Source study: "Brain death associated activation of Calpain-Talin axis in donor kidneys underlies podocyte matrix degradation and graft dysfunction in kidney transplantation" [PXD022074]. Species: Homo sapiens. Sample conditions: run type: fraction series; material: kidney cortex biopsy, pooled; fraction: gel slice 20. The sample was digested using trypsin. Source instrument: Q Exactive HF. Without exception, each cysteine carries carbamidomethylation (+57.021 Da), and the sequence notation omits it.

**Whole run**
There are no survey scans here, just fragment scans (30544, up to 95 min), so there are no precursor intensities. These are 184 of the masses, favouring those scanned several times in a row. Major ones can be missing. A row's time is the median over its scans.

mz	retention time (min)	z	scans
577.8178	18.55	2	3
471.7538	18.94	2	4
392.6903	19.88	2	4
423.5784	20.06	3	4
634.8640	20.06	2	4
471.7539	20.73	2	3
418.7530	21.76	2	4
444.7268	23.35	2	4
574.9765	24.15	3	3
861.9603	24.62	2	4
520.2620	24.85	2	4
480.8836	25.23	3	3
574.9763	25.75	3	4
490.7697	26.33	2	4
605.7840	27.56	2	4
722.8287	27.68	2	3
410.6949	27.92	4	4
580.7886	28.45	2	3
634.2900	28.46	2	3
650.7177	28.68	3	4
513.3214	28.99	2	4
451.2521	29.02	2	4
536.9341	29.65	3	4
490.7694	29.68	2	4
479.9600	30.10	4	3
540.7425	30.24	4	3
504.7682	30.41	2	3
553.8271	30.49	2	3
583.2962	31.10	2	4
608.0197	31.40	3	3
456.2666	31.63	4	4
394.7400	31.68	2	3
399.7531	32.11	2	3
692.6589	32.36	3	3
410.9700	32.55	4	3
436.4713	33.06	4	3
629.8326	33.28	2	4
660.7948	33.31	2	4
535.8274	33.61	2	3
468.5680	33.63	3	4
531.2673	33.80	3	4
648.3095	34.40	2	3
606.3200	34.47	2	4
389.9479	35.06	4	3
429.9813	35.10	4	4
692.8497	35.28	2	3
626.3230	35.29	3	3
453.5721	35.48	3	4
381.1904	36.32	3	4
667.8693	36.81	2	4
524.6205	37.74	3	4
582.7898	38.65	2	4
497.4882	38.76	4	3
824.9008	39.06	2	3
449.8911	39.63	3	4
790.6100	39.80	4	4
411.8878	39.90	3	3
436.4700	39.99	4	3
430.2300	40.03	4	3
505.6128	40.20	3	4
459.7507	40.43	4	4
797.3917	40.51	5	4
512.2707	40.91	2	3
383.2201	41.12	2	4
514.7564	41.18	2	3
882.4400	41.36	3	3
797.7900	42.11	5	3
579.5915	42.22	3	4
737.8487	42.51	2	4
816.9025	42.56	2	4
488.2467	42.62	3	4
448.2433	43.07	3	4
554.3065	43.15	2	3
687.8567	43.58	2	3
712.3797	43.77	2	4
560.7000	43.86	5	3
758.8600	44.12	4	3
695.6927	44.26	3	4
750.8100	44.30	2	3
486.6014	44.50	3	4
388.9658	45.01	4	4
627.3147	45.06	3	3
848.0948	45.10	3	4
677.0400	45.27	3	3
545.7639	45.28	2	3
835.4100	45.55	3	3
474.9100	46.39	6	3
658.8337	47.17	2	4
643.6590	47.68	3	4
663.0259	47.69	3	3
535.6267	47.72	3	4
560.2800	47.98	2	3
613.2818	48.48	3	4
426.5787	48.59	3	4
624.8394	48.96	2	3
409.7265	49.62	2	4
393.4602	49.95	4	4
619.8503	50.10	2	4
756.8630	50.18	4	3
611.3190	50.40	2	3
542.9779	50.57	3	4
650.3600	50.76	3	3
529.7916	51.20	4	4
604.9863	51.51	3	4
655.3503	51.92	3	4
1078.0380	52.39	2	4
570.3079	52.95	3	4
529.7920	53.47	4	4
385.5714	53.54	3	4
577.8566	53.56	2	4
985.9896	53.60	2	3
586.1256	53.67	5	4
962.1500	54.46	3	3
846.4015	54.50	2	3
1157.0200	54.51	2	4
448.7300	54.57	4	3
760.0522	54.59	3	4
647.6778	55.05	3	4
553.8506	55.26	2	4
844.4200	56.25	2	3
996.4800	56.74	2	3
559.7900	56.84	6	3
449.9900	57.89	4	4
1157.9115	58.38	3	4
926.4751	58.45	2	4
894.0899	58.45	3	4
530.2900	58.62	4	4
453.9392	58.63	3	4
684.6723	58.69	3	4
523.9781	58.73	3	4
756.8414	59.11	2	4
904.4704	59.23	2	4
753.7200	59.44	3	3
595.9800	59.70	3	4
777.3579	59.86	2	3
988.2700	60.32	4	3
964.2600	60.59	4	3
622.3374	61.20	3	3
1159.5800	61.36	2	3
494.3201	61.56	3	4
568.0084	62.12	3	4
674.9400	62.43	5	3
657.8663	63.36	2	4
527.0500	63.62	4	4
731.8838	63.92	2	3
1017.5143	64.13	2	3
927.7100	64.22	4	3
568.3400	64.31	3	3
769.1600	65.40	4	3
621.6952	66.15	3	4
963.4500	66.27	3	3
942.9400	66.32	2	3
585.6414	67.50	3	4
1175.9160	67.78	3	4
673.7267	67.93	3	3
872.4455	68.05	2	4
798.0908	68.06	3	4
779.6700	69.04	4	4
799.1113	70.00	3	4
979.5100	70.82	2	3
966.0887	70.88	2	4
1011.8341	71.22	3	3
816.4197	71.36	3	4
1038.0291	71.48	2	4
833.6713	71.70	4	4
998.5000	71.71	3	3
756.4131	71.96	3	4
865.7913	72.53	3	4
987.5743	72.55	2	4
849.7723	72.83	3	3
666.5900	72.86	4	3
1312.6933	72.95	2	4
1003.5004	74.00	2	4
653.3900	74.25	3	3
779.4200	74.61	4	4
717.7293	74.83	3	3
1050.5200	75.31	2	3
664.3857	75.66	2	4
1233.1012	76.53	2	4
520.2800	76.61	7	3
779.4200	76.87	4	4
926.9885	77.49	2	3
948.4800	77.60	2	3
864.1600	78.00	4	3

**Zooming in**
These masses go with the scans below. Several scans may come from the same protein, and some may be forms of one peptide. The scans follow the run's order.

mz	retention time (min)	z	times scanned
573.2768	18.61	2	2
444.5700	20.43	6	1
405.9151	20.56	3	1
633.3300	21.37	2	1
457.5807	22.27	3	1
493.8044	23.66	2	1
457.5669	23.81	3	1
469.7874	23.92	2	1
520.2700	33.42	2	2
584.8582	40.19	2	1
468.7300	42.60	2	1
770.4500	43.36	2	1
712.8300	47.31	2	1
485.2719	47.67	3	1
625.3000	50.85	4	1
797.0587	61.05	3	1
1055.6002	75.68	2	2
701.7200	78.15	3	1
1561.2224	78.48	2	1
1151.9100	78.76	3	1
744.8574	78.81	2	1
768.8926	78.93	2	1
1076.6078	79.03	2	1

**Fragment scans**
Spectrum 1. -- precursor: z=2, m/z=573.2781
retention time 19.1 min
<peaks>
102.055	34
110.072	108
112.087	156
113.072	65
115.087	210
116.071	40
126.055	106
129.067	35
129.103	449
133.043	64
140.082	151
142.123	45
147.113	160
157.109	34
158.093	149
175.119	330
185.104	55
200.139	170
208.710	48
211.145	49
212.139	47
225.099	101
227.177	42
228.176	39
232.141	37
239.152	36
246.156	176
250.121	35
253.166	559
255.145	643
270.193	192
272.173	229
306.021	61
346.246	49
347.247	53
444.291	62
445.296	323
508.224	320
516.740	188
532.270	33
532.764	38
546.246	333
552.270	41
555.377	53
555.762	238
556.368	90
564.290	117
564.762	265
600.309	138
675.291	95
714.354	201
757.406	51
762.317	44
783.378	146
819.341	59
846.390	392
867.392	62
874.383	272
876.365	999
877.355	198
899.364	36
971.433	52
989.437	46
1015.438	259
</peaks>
Peak labels: y1 +R (175.119) | y2 +P (272.173) | y5 +GGC (546.246) | y6 +E (675.291) | y7 +S (762.317) | y8 +G (819.341) | y9 +G (876.365) | y10²⁺ +R (516.740) | b2 +IR (270.193) | b6 (600.309) | b8 +GG (714.354) | b9 +C (874.383) | b10 +P (971.433) | y1-H2O (157.109) | y1-NH3 (158.093) | y2-NH3 (255.145) | y10-NH3 (1015.438) | y10-NH3²⁺ (508.224) | b2-NH3 (253.166) | a9 (846.390) | precursor-NH3²⁺ (564.762) | immonium E (102.055) | immonium R-NH3 (112.087) | immonium C(cam) (133.043)
Suggested sequence: IRGGSEGGCPR
Chance of being right: 0.99
Source protein: Stromal cell-derived factor 2-like protein 1 (SDF2L1, Q9HCN8)

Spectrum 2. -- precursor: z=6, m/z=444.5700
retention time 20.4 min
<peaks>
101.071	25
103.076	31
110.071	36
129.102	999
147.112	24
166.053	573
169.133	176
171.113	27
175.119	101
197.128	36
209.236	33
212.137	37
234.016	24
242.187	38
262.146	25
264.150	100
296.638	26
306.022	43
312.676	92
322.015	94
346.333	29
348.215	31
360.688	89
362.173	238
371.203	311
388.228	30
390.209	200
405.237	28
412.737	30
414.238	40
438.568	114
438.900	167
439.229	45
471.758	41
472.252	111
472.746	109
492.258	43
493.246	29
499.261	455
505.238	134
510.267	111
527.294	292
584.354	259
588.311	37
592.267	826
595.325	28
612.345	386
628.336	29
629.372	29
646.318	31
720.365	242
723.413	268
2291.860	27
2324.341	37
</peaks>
Peak labels: nothing assigned
Suggested sequence: no reliable match

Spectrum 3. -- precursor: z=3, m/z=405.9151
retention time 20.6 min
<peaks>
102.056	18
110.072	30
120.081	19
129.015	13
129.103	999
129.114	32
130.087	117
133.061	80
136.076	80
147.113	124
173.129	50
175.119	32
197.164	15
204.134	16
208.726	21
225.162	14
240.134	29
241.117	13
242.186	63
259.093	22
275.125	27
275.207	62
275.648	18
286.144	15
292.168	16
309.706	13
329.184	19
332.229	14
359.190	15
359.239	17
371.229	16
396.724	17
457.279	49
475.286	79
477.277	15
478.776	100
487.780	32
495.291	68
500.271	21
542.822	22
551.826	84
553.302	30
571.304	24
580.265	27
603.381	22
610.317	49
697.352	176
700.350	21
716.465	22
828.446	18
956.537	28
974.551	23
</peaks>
Peak labels: y1 +K (147.113) | y6 (716.465) | y8 +EE (974.551) | y8²⁺ (487.780) | b2 +KL (242.186) | b3 +E (371.229) | b4 +E (500.271) | b8 (956.537) | b8²⁺ (478.776) | y1-H2O (129.103) | y1-NH3 (130.087) | b2-NH3 (225.162) | immonium E (102.056)
Suggested sequence: KLEESKQLLK
Chance of being right: 0.98
Source protein: Spindle assembly abnormal protein 6 homolog (SASS6, Q6UVJ0)
Another precursor seems to contribute: LSDYKGK, 2+, precursor 405.72. Ions: y2 (204.134) | y3 (332.229) | y4 (495.291) | y5 (610.317) | y6 (697.352)

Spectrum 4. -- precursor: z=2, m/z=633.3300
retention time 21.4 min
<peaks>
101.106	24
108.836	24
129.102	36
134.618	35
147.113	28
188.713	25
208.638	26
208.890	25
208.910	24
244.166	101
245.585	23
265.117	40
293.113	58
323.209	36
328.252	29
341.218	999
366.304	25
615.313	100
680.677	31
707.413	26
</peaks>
Peak labels: y1 +K (147.113) | y2 +P (244.166) | y3 +P (341.218) | y1-H2O (129.102) | y3-H2O (323.209) | a1 (101.106)
Suggested sequence: KQELDSSHPPK
Chance of being right: 0.80
Source protein: Protein piccolo (PCLO, Q9Y6V0), if the peptide is right

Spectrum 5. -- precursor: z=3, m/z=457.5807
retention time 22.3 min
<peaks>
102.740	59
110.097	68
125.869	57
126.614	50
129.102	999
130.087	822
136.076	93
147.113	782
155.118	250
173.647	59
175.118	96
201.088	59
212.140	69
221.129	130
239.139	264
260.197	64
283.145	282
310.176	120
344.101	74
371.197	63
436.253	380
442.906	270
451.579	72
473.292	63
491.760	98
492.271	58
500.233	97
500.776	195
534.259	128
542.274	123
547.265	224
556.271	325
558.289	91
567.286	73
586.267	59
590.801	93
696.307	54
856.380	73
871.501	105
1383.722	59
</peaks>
Peak labels: y1 +K (147.113) | y2 +L (260.197) | y7 (871.501) | y7²⁺ (436.253) | y8²⁺ +E (500.776) | y9²⁺ +D (558.289) | b3 +(+26.02)-TKD (371.197) | b4 +E (500.233) | b9²⁺ (556.271) | y1-H2O (129.102) | y1-NH3 (130.087) | b2-NH3 (239.139) | b9-H2O²⁺ (547.265) | precursor-H2O³⁺ (451.579)
Suggested sequence: (+26.02)-TKDEPQRETLK
Chance of being right: 0.85
Source protein: CD9 antigen (CD9, P21926)

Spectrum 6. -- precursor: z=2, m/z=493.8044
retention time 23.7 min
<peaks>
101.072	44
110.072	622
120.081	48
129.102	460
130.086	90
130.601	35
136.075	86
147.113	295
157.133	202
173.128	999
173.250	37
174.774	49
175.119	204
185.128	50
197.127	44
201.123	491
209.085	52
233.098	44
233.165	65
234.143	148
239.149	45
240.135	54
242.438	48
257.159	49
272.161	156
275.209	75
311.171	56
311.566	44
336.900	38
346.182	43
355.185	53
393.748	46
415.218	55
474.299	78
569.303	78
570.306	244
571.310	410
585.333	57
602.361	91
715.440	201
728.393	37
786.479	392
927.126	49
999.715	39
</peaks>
Peak labels: y1 +K (147.113) | y2 +K (275.209) | y4 +AQ (474.299) | y5 +Q (602.361) | y6 +L (715.440) | y7 +A (786.479) | y7²⁺ (393.748) | b2 +SL (201.123) | b3 +A (272.161) | y1-H2O (129.102) | y1-NH3 (130.086) | y5-NH3 (585.333) | a2 (173.128) | int. LA-CO (157.133) | int. LA (185.128) | int. QK (257.159) | immonium Q (101.072)
Suggested sequence: SLALQAQKK
Chance of being right: 0.99
Source protein: Tumor necrosis factor alpha-induced protein 8-like protein 1 (TNFAIP8L1, Q8WVP5) (or a close relative)

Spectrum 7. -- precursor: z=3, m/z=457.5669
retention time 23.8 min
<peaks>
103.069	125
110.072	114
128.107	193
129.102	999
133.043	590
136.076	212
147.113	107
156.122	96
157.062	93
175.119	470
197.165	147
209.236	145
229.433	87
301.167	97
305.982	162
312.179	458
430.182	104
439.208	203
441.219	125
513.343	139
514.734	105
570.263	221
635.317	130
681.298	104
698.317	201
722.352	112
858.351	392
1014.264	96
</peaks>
Peak labels: y1 +R (175.119) | y2 +H (312.179) | y3 +E (441.219) | y4 +E (570.263) | y5 +Q (698.317) | y6 +C (858.351) | y8²⁺ +GL (514.734) | b5 (513.343) | y5-NH3 (681.298) | immonium H (110.072) | immonium C(cam) (133.043)
Suggested sequence: KITGLCQEEHR
Chance of being right: 0.99
Source protein: Large ribosomal subunit protein mL66 (MRPS18A, Q9NVS2)

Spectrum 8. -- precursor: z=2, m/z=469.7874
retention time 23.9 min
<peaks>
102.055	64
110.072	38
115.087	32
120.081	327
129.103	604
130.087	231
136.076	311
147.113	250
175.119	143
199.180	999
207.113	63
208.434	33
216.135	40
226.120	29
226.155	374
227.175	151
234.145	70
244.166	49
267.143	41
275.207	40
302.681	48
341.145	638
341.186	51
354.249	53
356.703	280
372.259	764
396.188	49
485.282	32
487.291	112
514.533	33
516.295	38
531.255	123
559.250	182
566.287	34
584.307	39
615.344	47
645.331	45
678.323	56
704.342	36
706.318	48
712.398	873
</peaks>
Peak labels: y1 +K (147.113) | y2 +K (275.207) | y3 +P (372.259) | y4 +D (487.291) | y5 +Q (615.344) | y6 +P (712.398) | y6²⁺ (356.703) | b2 +LL (227.175) | y1-H2O (129.103) | y1-NH3 (130.087) | y3-H2O (354.249) | a2 (199.180) | int. PQ (226.120) | int. PK (226.155) | int. PQD (341.145)
Suggested sequence: LLPQDPKK
Chance of being right: 0.99
Source protein: Maleylacetoacetate isomerase (GSTZ1, O43708)

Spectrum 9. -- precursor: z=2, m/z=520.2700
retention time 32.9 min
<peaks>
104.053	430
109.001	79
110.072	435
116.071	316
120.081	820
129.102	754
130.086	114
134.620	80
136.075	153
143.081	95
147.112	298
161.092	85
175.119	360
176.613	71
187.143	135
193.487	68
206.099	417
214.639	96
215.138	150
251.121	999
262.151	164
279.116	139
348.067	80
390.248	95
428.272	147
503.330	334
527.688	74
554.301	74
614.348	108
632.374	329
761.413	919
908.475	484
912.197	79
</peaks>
Peak labels: y1 +R (175.119) | y2 +S (262.151) | y3 +K (390.248) | y4 +L (503.330) | y5 +E (632.374) | y6 +E (761.413) | y7 +F (908.475) | b2 +MF (279.116) | a2 (251.121) | immonium M (104.053) | immonium F (120.081)
Suggested sequence: MFEELKSR
Chance of being right: 0.90
Source protein: Tetranectin (CLEC3B, P05452)

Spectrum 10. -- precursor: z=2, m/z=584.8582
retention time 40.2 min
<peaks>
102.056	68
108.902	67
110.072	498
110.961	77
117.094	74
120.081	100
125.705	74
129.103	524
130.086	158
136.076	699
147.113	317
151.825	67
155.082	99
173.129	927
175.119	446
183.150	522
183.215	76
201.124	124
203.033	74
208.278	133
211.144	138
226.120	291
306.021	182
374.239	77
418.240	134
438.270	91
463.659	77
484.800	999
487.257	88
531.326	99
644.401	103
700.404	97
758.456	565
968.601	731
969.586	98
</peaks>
Peak labels: y1 +R (175.119) | y3 +KD (418.240) | y4 +I (531.326) | y5 +L (644.401) | y6 +N (758.456) | y8 +PI (968.601) | y8²⁺ (484.800) | b2 +TV (201.124) | a2 (173.129) | int. PI-CO (183.150) | int. PI (211.144) | int. PINL (438.270)
Suggested sequence: TVPINLIKDR
Chance of being right: 0.99
Source protein: Maleylacetoacetate isomerase (GSTZ1, O43708)

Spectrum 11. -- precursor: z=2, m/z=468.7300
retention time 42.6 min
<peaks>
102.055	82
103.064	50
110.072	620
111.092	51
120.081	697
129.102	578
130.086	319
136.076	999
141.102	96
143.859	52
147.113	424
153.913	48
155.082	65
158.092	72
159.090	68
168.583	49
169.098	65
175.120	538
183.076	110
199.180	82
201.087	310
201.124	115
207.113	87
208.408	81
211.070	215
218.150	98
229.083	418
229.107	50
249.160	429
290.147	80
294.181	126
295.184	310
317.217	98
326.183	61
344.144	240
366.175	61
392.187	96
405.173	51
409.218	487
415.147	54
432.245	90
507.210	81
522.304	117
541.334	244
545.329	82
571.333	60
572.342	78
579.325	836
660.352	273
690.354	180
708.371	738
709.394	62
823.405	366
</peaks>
Peak labels: nothing assigned
Suggested sequence: no peptide assigned

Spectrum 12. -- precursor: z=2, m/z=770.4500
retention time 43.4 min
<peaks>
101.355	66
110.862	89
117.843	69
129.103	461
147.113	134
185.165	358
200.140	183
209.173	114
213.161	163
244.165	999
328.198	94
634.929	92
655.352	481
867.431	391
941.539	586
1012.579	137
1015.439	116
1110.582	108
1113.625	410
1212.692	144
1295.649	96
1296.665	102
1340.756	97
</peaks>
Peak labels: y8 (941.539) | y9 +A (1012.579) | y10 +T (1113.625) | y11 +V (1212.692) | y12 +Q (1340.756) | b2 +AK (200.140) | b3 +Q (328.198)
Suggested sequence: AKQVTAPELNSIIR
Chance of being right: 0.90
Source protein: TLE family member 5 (TLE5, Q08117)

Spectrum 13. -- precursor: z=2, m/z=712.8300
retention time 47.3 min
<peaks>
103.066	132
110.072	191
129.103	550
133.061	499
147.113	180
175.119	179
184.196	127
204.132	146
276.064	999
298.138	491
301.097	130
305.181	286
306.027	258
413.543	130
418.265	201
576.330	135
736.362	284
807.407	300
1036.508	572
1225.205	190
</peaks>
Peak labels: y1 +K (147.113) | y2 +G (204.132) | y3 +T (305.181) | y4 +L (418.265) | y6 +SA (576.330) | y7 +C (736.362) | y8 +A (807.407) | y10 +TQ (1036.508) | b2 +DC (276.064) | y1-H2O (129.103)
Suggested sequence: DCLTQACSALTGK
Chance of being right: 0.99
Source protein: ADP-ribosylation factor-related protein 1 (ARFRP1, Q13795)

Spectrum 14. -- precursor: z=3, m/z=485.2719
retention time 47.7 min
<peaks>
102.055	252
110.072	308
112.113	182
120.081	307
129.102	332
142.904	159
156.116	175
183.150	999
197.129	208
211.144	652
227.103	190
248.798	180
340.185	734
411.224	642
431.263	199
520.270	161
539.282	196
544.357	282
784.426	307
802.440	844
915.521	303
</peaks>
Peak labels: y4 (544.357) | y6 +EE (802.440) | y7 +I (915.521) | b2 +(+26.02)-LA (211.144) | b3 +E (340.185) | b4 +A (411.224) | b5 +Q (539.282) | y1-H2O (129.102) | y6-H2O (784.426) | a1 (112.113) | a2 (183.150) | immonium E (102.055)
Suggested sequence: (+26.02)-LAEAQIEELRQK
Chance of being right: 0.90
Source protein: Diablo IAP-binding mitochondrial protein (DIABLO, Q9NR28)

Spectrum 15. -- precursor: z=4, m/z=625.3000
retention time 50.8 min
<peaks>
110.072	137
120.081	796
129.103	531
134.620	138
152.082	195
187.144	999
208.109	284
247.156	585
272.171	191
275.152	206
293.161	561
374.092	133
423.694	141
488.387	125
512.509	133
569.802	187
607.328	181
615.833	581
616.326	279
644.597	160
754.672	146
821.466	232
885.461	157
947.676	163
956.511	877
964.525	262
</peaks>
Peak labels: nothing assigned
Suggested sequence: none found

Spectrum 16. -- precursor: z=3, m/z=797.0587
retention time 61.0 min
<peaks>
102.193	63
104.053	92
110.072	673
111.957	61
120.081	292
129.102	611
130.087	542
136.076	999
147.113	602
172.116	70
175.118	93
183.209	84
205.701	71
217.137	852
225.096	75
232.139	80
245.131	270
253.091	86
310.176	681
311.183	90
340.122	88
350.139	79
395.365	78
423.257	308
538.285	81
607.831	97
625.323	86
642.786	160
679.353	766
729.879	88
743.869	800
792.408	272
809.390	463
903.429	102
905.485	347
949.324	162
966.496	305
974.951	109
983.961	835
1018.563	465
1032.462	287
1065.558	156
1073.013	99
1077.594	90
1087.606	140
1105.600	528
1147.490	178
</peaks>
Peak labels: y1 +K (147.113) | y2 +Y (310.176) | y3 +I (423.257) | y4 +D (538.285) | y5 +S (625.323) | y7 +MF (903.429) | y8 +E (1032.462) | y9 +D (1147.490) | y10²⁺ +H (642.786) | y17²⁺ (1073.013) | b2 +MI (245.131) | b6 (792.408) | b7 +L (905.485) | b8 +I (1018.563) | b9 +S (1105.600) | b11²⁺ +HD (679.353) | b12²⁺ +E (743.869) | b13²⁺ +M (809.390) | b16²⁺ +FSD (983.961) | y1-H2O (129.102) | y1-NH3 (130.087) | b9-H2O (1087.606) | b16-H2O²⁺ (974.951) | a2 (217.137) | int. SH (225.096) | int. HD (253.091) | int. SHD (340.122) | immonium M (104.053) | immonium H (110.072) | immonium F (120.081) | immonium Y (136.076)
Suggested sequence: MIIYRDLISHDEMFSDIYK
Chance of being right: 0.99
Source protein: Translationally-controlled tumor protein (TPT1, P13693)

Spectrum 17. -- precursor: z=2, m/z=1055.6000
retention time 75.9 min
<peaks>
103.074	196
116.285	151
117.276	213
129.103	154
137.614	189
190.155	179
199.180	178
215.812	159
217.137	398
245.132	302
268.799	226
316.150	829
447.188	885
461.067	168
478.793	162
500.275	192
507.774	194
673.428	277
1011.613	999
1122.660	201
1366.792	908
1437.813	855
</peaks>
Peak labels: y6 (673.428) | y9 +PLQ (1011.613) | y13 (1366.792) | y14 +A (1437.813) | b2 +MI (245.132) | b4 +SD (447.188) | y1-H2O (129.103) | y10-NH3 (1122.660) | a2 (217.137) | int. ISD (316.150)
Suggested sequence: MISDLIAGGIQPLQNLSVLK
Chance of being right: 0.90
Source protein: Maleylacetoacetate isomerase (GSTZ1, O43708)

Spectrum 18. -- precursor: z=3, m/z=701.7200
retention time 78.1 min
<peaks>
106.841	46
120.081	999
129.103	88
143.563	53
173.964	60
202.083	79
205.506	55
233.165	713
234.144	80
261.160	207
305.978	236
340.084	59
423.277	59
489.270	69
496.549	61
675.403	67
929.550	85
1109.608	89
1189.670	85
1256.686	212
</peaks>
Peak labels: y2 +SK (234.144) | y6 (675.403) | y10 (1109.608) | y11 +F (1256.686) | b2 +FL (261.160) | y1-H2O (129.103) | a2 (233.165) | int. NS (202.083) | immonium F (120.081)
Suggested sequence: FLNSLGTIFSFISKDVVSK via the M+1 peak
Chance of being right: 0.50
Competing matches: FLN(+0.98)SLGTIFSFISKDVVSK, probability 0.40
A deamidated peptide is hard to tell from a heavier isotope of the unmodified one.
Source protein: Ceramide-1-phosphate transfer protein (CPTP, Q5TA50)

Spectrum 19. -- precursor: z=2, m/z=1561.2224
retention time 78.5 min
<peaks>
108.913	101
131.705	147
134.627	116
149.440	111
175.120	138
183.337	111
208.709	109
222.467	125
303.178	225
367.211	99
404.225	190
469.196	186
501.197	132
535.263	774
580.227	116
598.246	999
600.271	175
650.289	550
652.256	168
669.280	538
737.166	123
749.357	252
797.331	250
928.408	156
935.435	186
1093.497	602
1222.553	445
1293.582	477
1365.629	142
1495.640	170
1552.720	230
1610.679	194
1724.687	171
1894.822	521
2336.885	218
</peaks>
Peak labels: y1 +R (175.120) | y3 +GA (303.178) | y4 +T (404.225) | y5 +M (535.263) | y6 +D (650.289) | y7 +V (749.357) | y8 +W (935.435) | y10 +GT (1093.497) | y11 +E (1222.553) | y12 +A (1293.582) | y14 +MA (1495.640) | y15 +D (1610.679) | y18 +GLN (1894.822) | b5-NH3 (469.196) | b6-NH3 (598.246) | b7-NH3 (669.280) | b8-H2O (797.331) | precursor-NH3²⁺ (1552.720)
Suggested sequence: QSVGNEAEIWLGLNDMAAEGTWVDMTGAR
Chance of being right: 0.90
Source protein: Tetranectin (CLEC3B, P05452)

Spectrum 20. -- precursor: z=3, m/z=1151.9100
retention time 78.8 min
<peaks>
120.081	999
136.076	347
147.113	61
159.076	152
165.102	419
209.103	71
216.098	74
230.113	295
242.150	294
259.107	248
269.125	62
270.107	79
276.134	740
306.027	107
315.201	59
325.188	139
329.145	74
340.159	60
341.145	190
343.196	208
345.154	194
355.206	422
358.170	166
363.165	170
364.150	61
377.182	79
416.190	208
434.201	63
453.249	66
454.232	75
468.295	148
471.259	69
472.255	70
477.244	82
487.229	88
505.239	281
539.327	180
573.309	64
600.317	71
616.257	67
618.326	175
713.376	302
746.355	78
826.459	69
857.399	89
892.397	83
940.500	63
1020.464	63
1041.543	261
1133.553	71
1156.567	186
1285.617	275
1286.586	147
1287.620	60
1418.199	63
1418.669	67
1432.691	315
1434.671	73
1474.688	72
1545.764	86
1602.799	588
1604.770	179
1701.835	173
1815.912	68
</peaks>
Peak labels: nothing assigned
Suggested sequence: not identified

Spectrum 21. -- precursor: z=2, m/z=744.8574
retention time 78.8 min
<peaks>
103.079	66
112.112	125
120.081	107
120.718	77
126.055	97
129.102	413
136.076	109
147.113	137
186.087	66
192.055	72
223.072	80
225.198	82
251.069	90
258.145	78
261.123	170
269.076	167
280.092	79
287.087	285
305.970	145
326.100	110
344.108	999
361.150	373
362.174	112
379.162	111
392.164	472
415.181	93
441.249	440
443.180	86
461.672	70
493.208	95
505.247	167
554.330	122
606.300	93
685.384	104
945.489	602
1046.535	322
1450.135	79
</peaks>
Peak labels: y1 +K (147.113) | y3 +FF (441.249) | y4 +I (554.330) | y7 +PYM (945.489) | y8 +T (1046.535) | b2 +(+42.01)-ED (287.087) | b3 +G (344.108) | b4 +V (443.180) | y1-H2O (129.102) | b2-H2O (269.076) | b3-H2O (326.100) | a4 (415.181) | int. GVT (258.145) | int. PY (261.123) | int. PYM (392.164) | int. TPYM (493.208) | int. PYMI (505.247) | immonium F (120.081) | immonium Y (136.076)
Suggested sequence: (+42.01)-EDGVTPYMIFFK
Chance of being right: 0.80
Source protein: Translationally-controlled tumor protein (TPT1, P13693), if the peptide is right

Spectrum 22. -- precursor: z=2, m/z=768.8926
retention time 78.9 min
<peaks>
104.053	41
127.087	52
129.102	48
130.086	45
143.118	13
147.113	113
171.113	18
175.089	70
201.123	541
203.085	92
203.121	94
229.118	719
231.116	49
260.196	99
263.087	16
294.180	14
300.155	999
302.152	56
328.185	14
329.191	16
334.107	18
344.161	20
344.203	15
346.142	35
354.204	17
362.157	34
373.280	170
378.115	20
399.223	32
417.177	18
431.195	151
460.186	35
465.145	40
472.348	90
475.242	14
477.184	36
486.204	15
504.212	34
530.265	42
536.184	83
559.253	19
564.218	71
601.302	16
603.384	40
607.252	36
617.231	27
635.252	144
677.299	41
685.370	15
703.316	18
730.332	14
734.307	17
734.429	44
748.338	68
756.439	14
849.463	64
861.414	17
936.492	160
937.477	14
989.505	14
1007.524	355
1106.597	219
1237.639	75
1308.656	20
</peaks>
Peak labels: y1 +K (147.113) | y2 +L (260.196) | y3 +L (373.280) | y4 +V (472.348) | y5 +M (603.384) | y6 +M (734.429) | y7 +D (849.463) | y8 +S (936.492) | y9 +A (1007.524) | y10 +V (1106.597) | y11 +M (1237.639) | b2 +DL (229.118) | b3 +A (300.155) | b4 +M (431.195) | b5 +V (530.265) | b6 +A (601.302) | y1-H2O (129.102) | y1-NH3 (130.086) | a2 (201.123) | int. VA-CO (143.118) | int. VA (171.113) | int. AM-CO (175.089) | int. AM (203.085) | int. MV-CO (203.121) | int. MV (231.116) | int. MM (263.087) | int. AMV (302.152) | int. SDM (334.107) | int. MMV (362.157) | int. DMM (378.115) | int. SDMM (465.145) | int. MMVL (475.242) | int. DMMV (477.184) | immonium M (104.053)
Suggested sequence: DLAMVASDMMVLLK
Chance of being right: 0.99
Source protein: Retinoid-inducible serine carboxypeptidase (SCPEP1, Q9HB40)

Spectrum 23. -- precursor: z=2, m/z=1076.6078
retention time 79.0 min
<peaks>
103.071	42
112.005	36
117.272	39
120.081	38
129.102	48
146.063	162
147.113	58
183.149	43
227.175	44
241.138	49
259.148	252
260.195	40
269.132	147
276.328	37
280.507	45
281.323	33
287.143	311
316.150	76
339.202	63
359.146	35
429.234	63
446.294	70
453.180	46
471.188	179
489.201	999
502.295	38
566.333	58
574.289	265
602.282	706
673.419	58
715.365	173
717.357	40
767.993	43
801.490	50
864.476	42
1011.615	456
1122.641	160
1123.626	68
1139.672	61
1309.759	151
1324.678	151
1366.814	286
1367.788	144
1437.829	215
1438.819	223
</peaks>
Relative to scan 17, the neutral mass is about 42.02 Da heavier. Recurring here: scan 17's y6, y9, y13 and y14. Moved by the same mass: scan 17's b2 to 287.143, b4 to 489.201.
Peak labels: y1 +K (147.113) | y2 +L (260.195) | y4 +SV (446.294) | y6 +NL (673.419) | y7 +Q (801.490) | y9 +PL (1011.615) | y10 +Q (1139.672) | y12 +GI (1309.759) | y13 +G (1366.814) | y14 +A (1437.829) | b2 +(+26.02)-M(+15.99)I (287.143) | b4 +SD (489.201) | b5 +L (602.282) | b6 +I (715.365) | y1-H2O (129.102) | y10-NH3 (1122.641) | b2-H2O (269.132) | b4-H2O (471.188) | a1 (146.063) | a2 (259.148) | a5 (574.289) | int. LI (227.175) | int. ISD (316.150) | int. IQP (339.202) | int. ISDL (429.234)
Suggested sequence: (+26.02)-M(+15.99)ISDLIAGGIQPLQNLSVLK
Chance of being right: 0.90
Source protein: Maleylacetoacetate isomerase (GSTZ1, O43708)

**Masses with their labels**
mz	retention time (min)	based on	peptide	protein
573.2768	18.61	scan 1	IRGGSEGGCPR	SDF2L1
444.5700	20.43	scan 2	unlabelled	-
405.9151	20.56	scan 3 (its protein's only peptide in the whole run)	KLEESKQLLK	SASS6 (rests on one peptide)
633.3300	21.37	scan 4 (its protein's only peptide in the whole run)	KQELDSSHPPK (uncertain)	PCLO, if the peptide is right (rests on one peptide)
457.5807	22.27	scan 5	(+26.02)-TKDEPQRETLK	CD9
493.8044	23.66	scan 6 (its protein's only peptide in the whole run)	SLALQAQKK	TNFAIP8L1 (or a close relative) (rests on one peptide)
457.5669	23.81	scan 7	KITGLCQEEHR	MRPS18A
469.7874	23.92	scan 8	LLPQDPKK	GSTZ1
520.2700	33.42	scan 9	MFEELKSR	CLEC3B
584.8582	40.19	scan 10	TVPINLIKDR	GSTZ1
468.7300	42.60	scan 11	unlabelled	-
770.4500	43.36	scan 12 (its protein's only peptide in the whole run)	AKQVTAPELNSIIR	TLE5 (rests on one peptide)
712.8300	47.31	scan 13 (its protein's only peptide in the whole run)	DCLTQACSALTGK	ARFRP1 (rests on one peptide)
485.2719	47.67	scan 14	(+26.02)-LAEAQIEELRQK	DIABLO
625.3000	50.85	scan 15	unlabelled	-
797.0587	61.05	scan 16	MIIYRDLISHDEMFSDIYK	TPT1
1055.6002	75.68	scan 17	MISDLIAGGIQPLQNLSVLK	GSTZ1
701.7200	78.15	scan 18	FLNSLGTIFSFISKDVVSK via the M+1 peak (uncertain)	CPTP
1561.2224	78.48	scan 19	QSVGNEAEIWLGLNDMAAEGTWVDMTGAR	CLEC3B
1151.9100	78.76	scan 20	unlabelled	-
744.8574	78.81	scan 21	(+42.01)-EDGVTPYMIFFK (uncertain)	TPT1, if the peptide is right
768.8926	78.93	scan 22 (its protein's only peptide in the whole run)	DLAMVASDMMVLLK	SCPEP1 (rests on one peptide)
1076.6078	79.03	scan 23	(+26.02)-M(+15.99)ISDLIAGGIQPLQNLSVLK	GSTZ1

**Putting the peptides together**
- Scans 8, 10, 17 and 23: 3 peptides of Maleylacetoacetate isomerase (GSTZ1, O43708). These scans cover residues 33-42, 88-95 and 101-120 of its 216 residues.
- Scans 9 and 19: 2 peptides of Tetranectin (CLEC3B, P05452). These scans cover residues 43-50 and 123-151 of its 202 residues.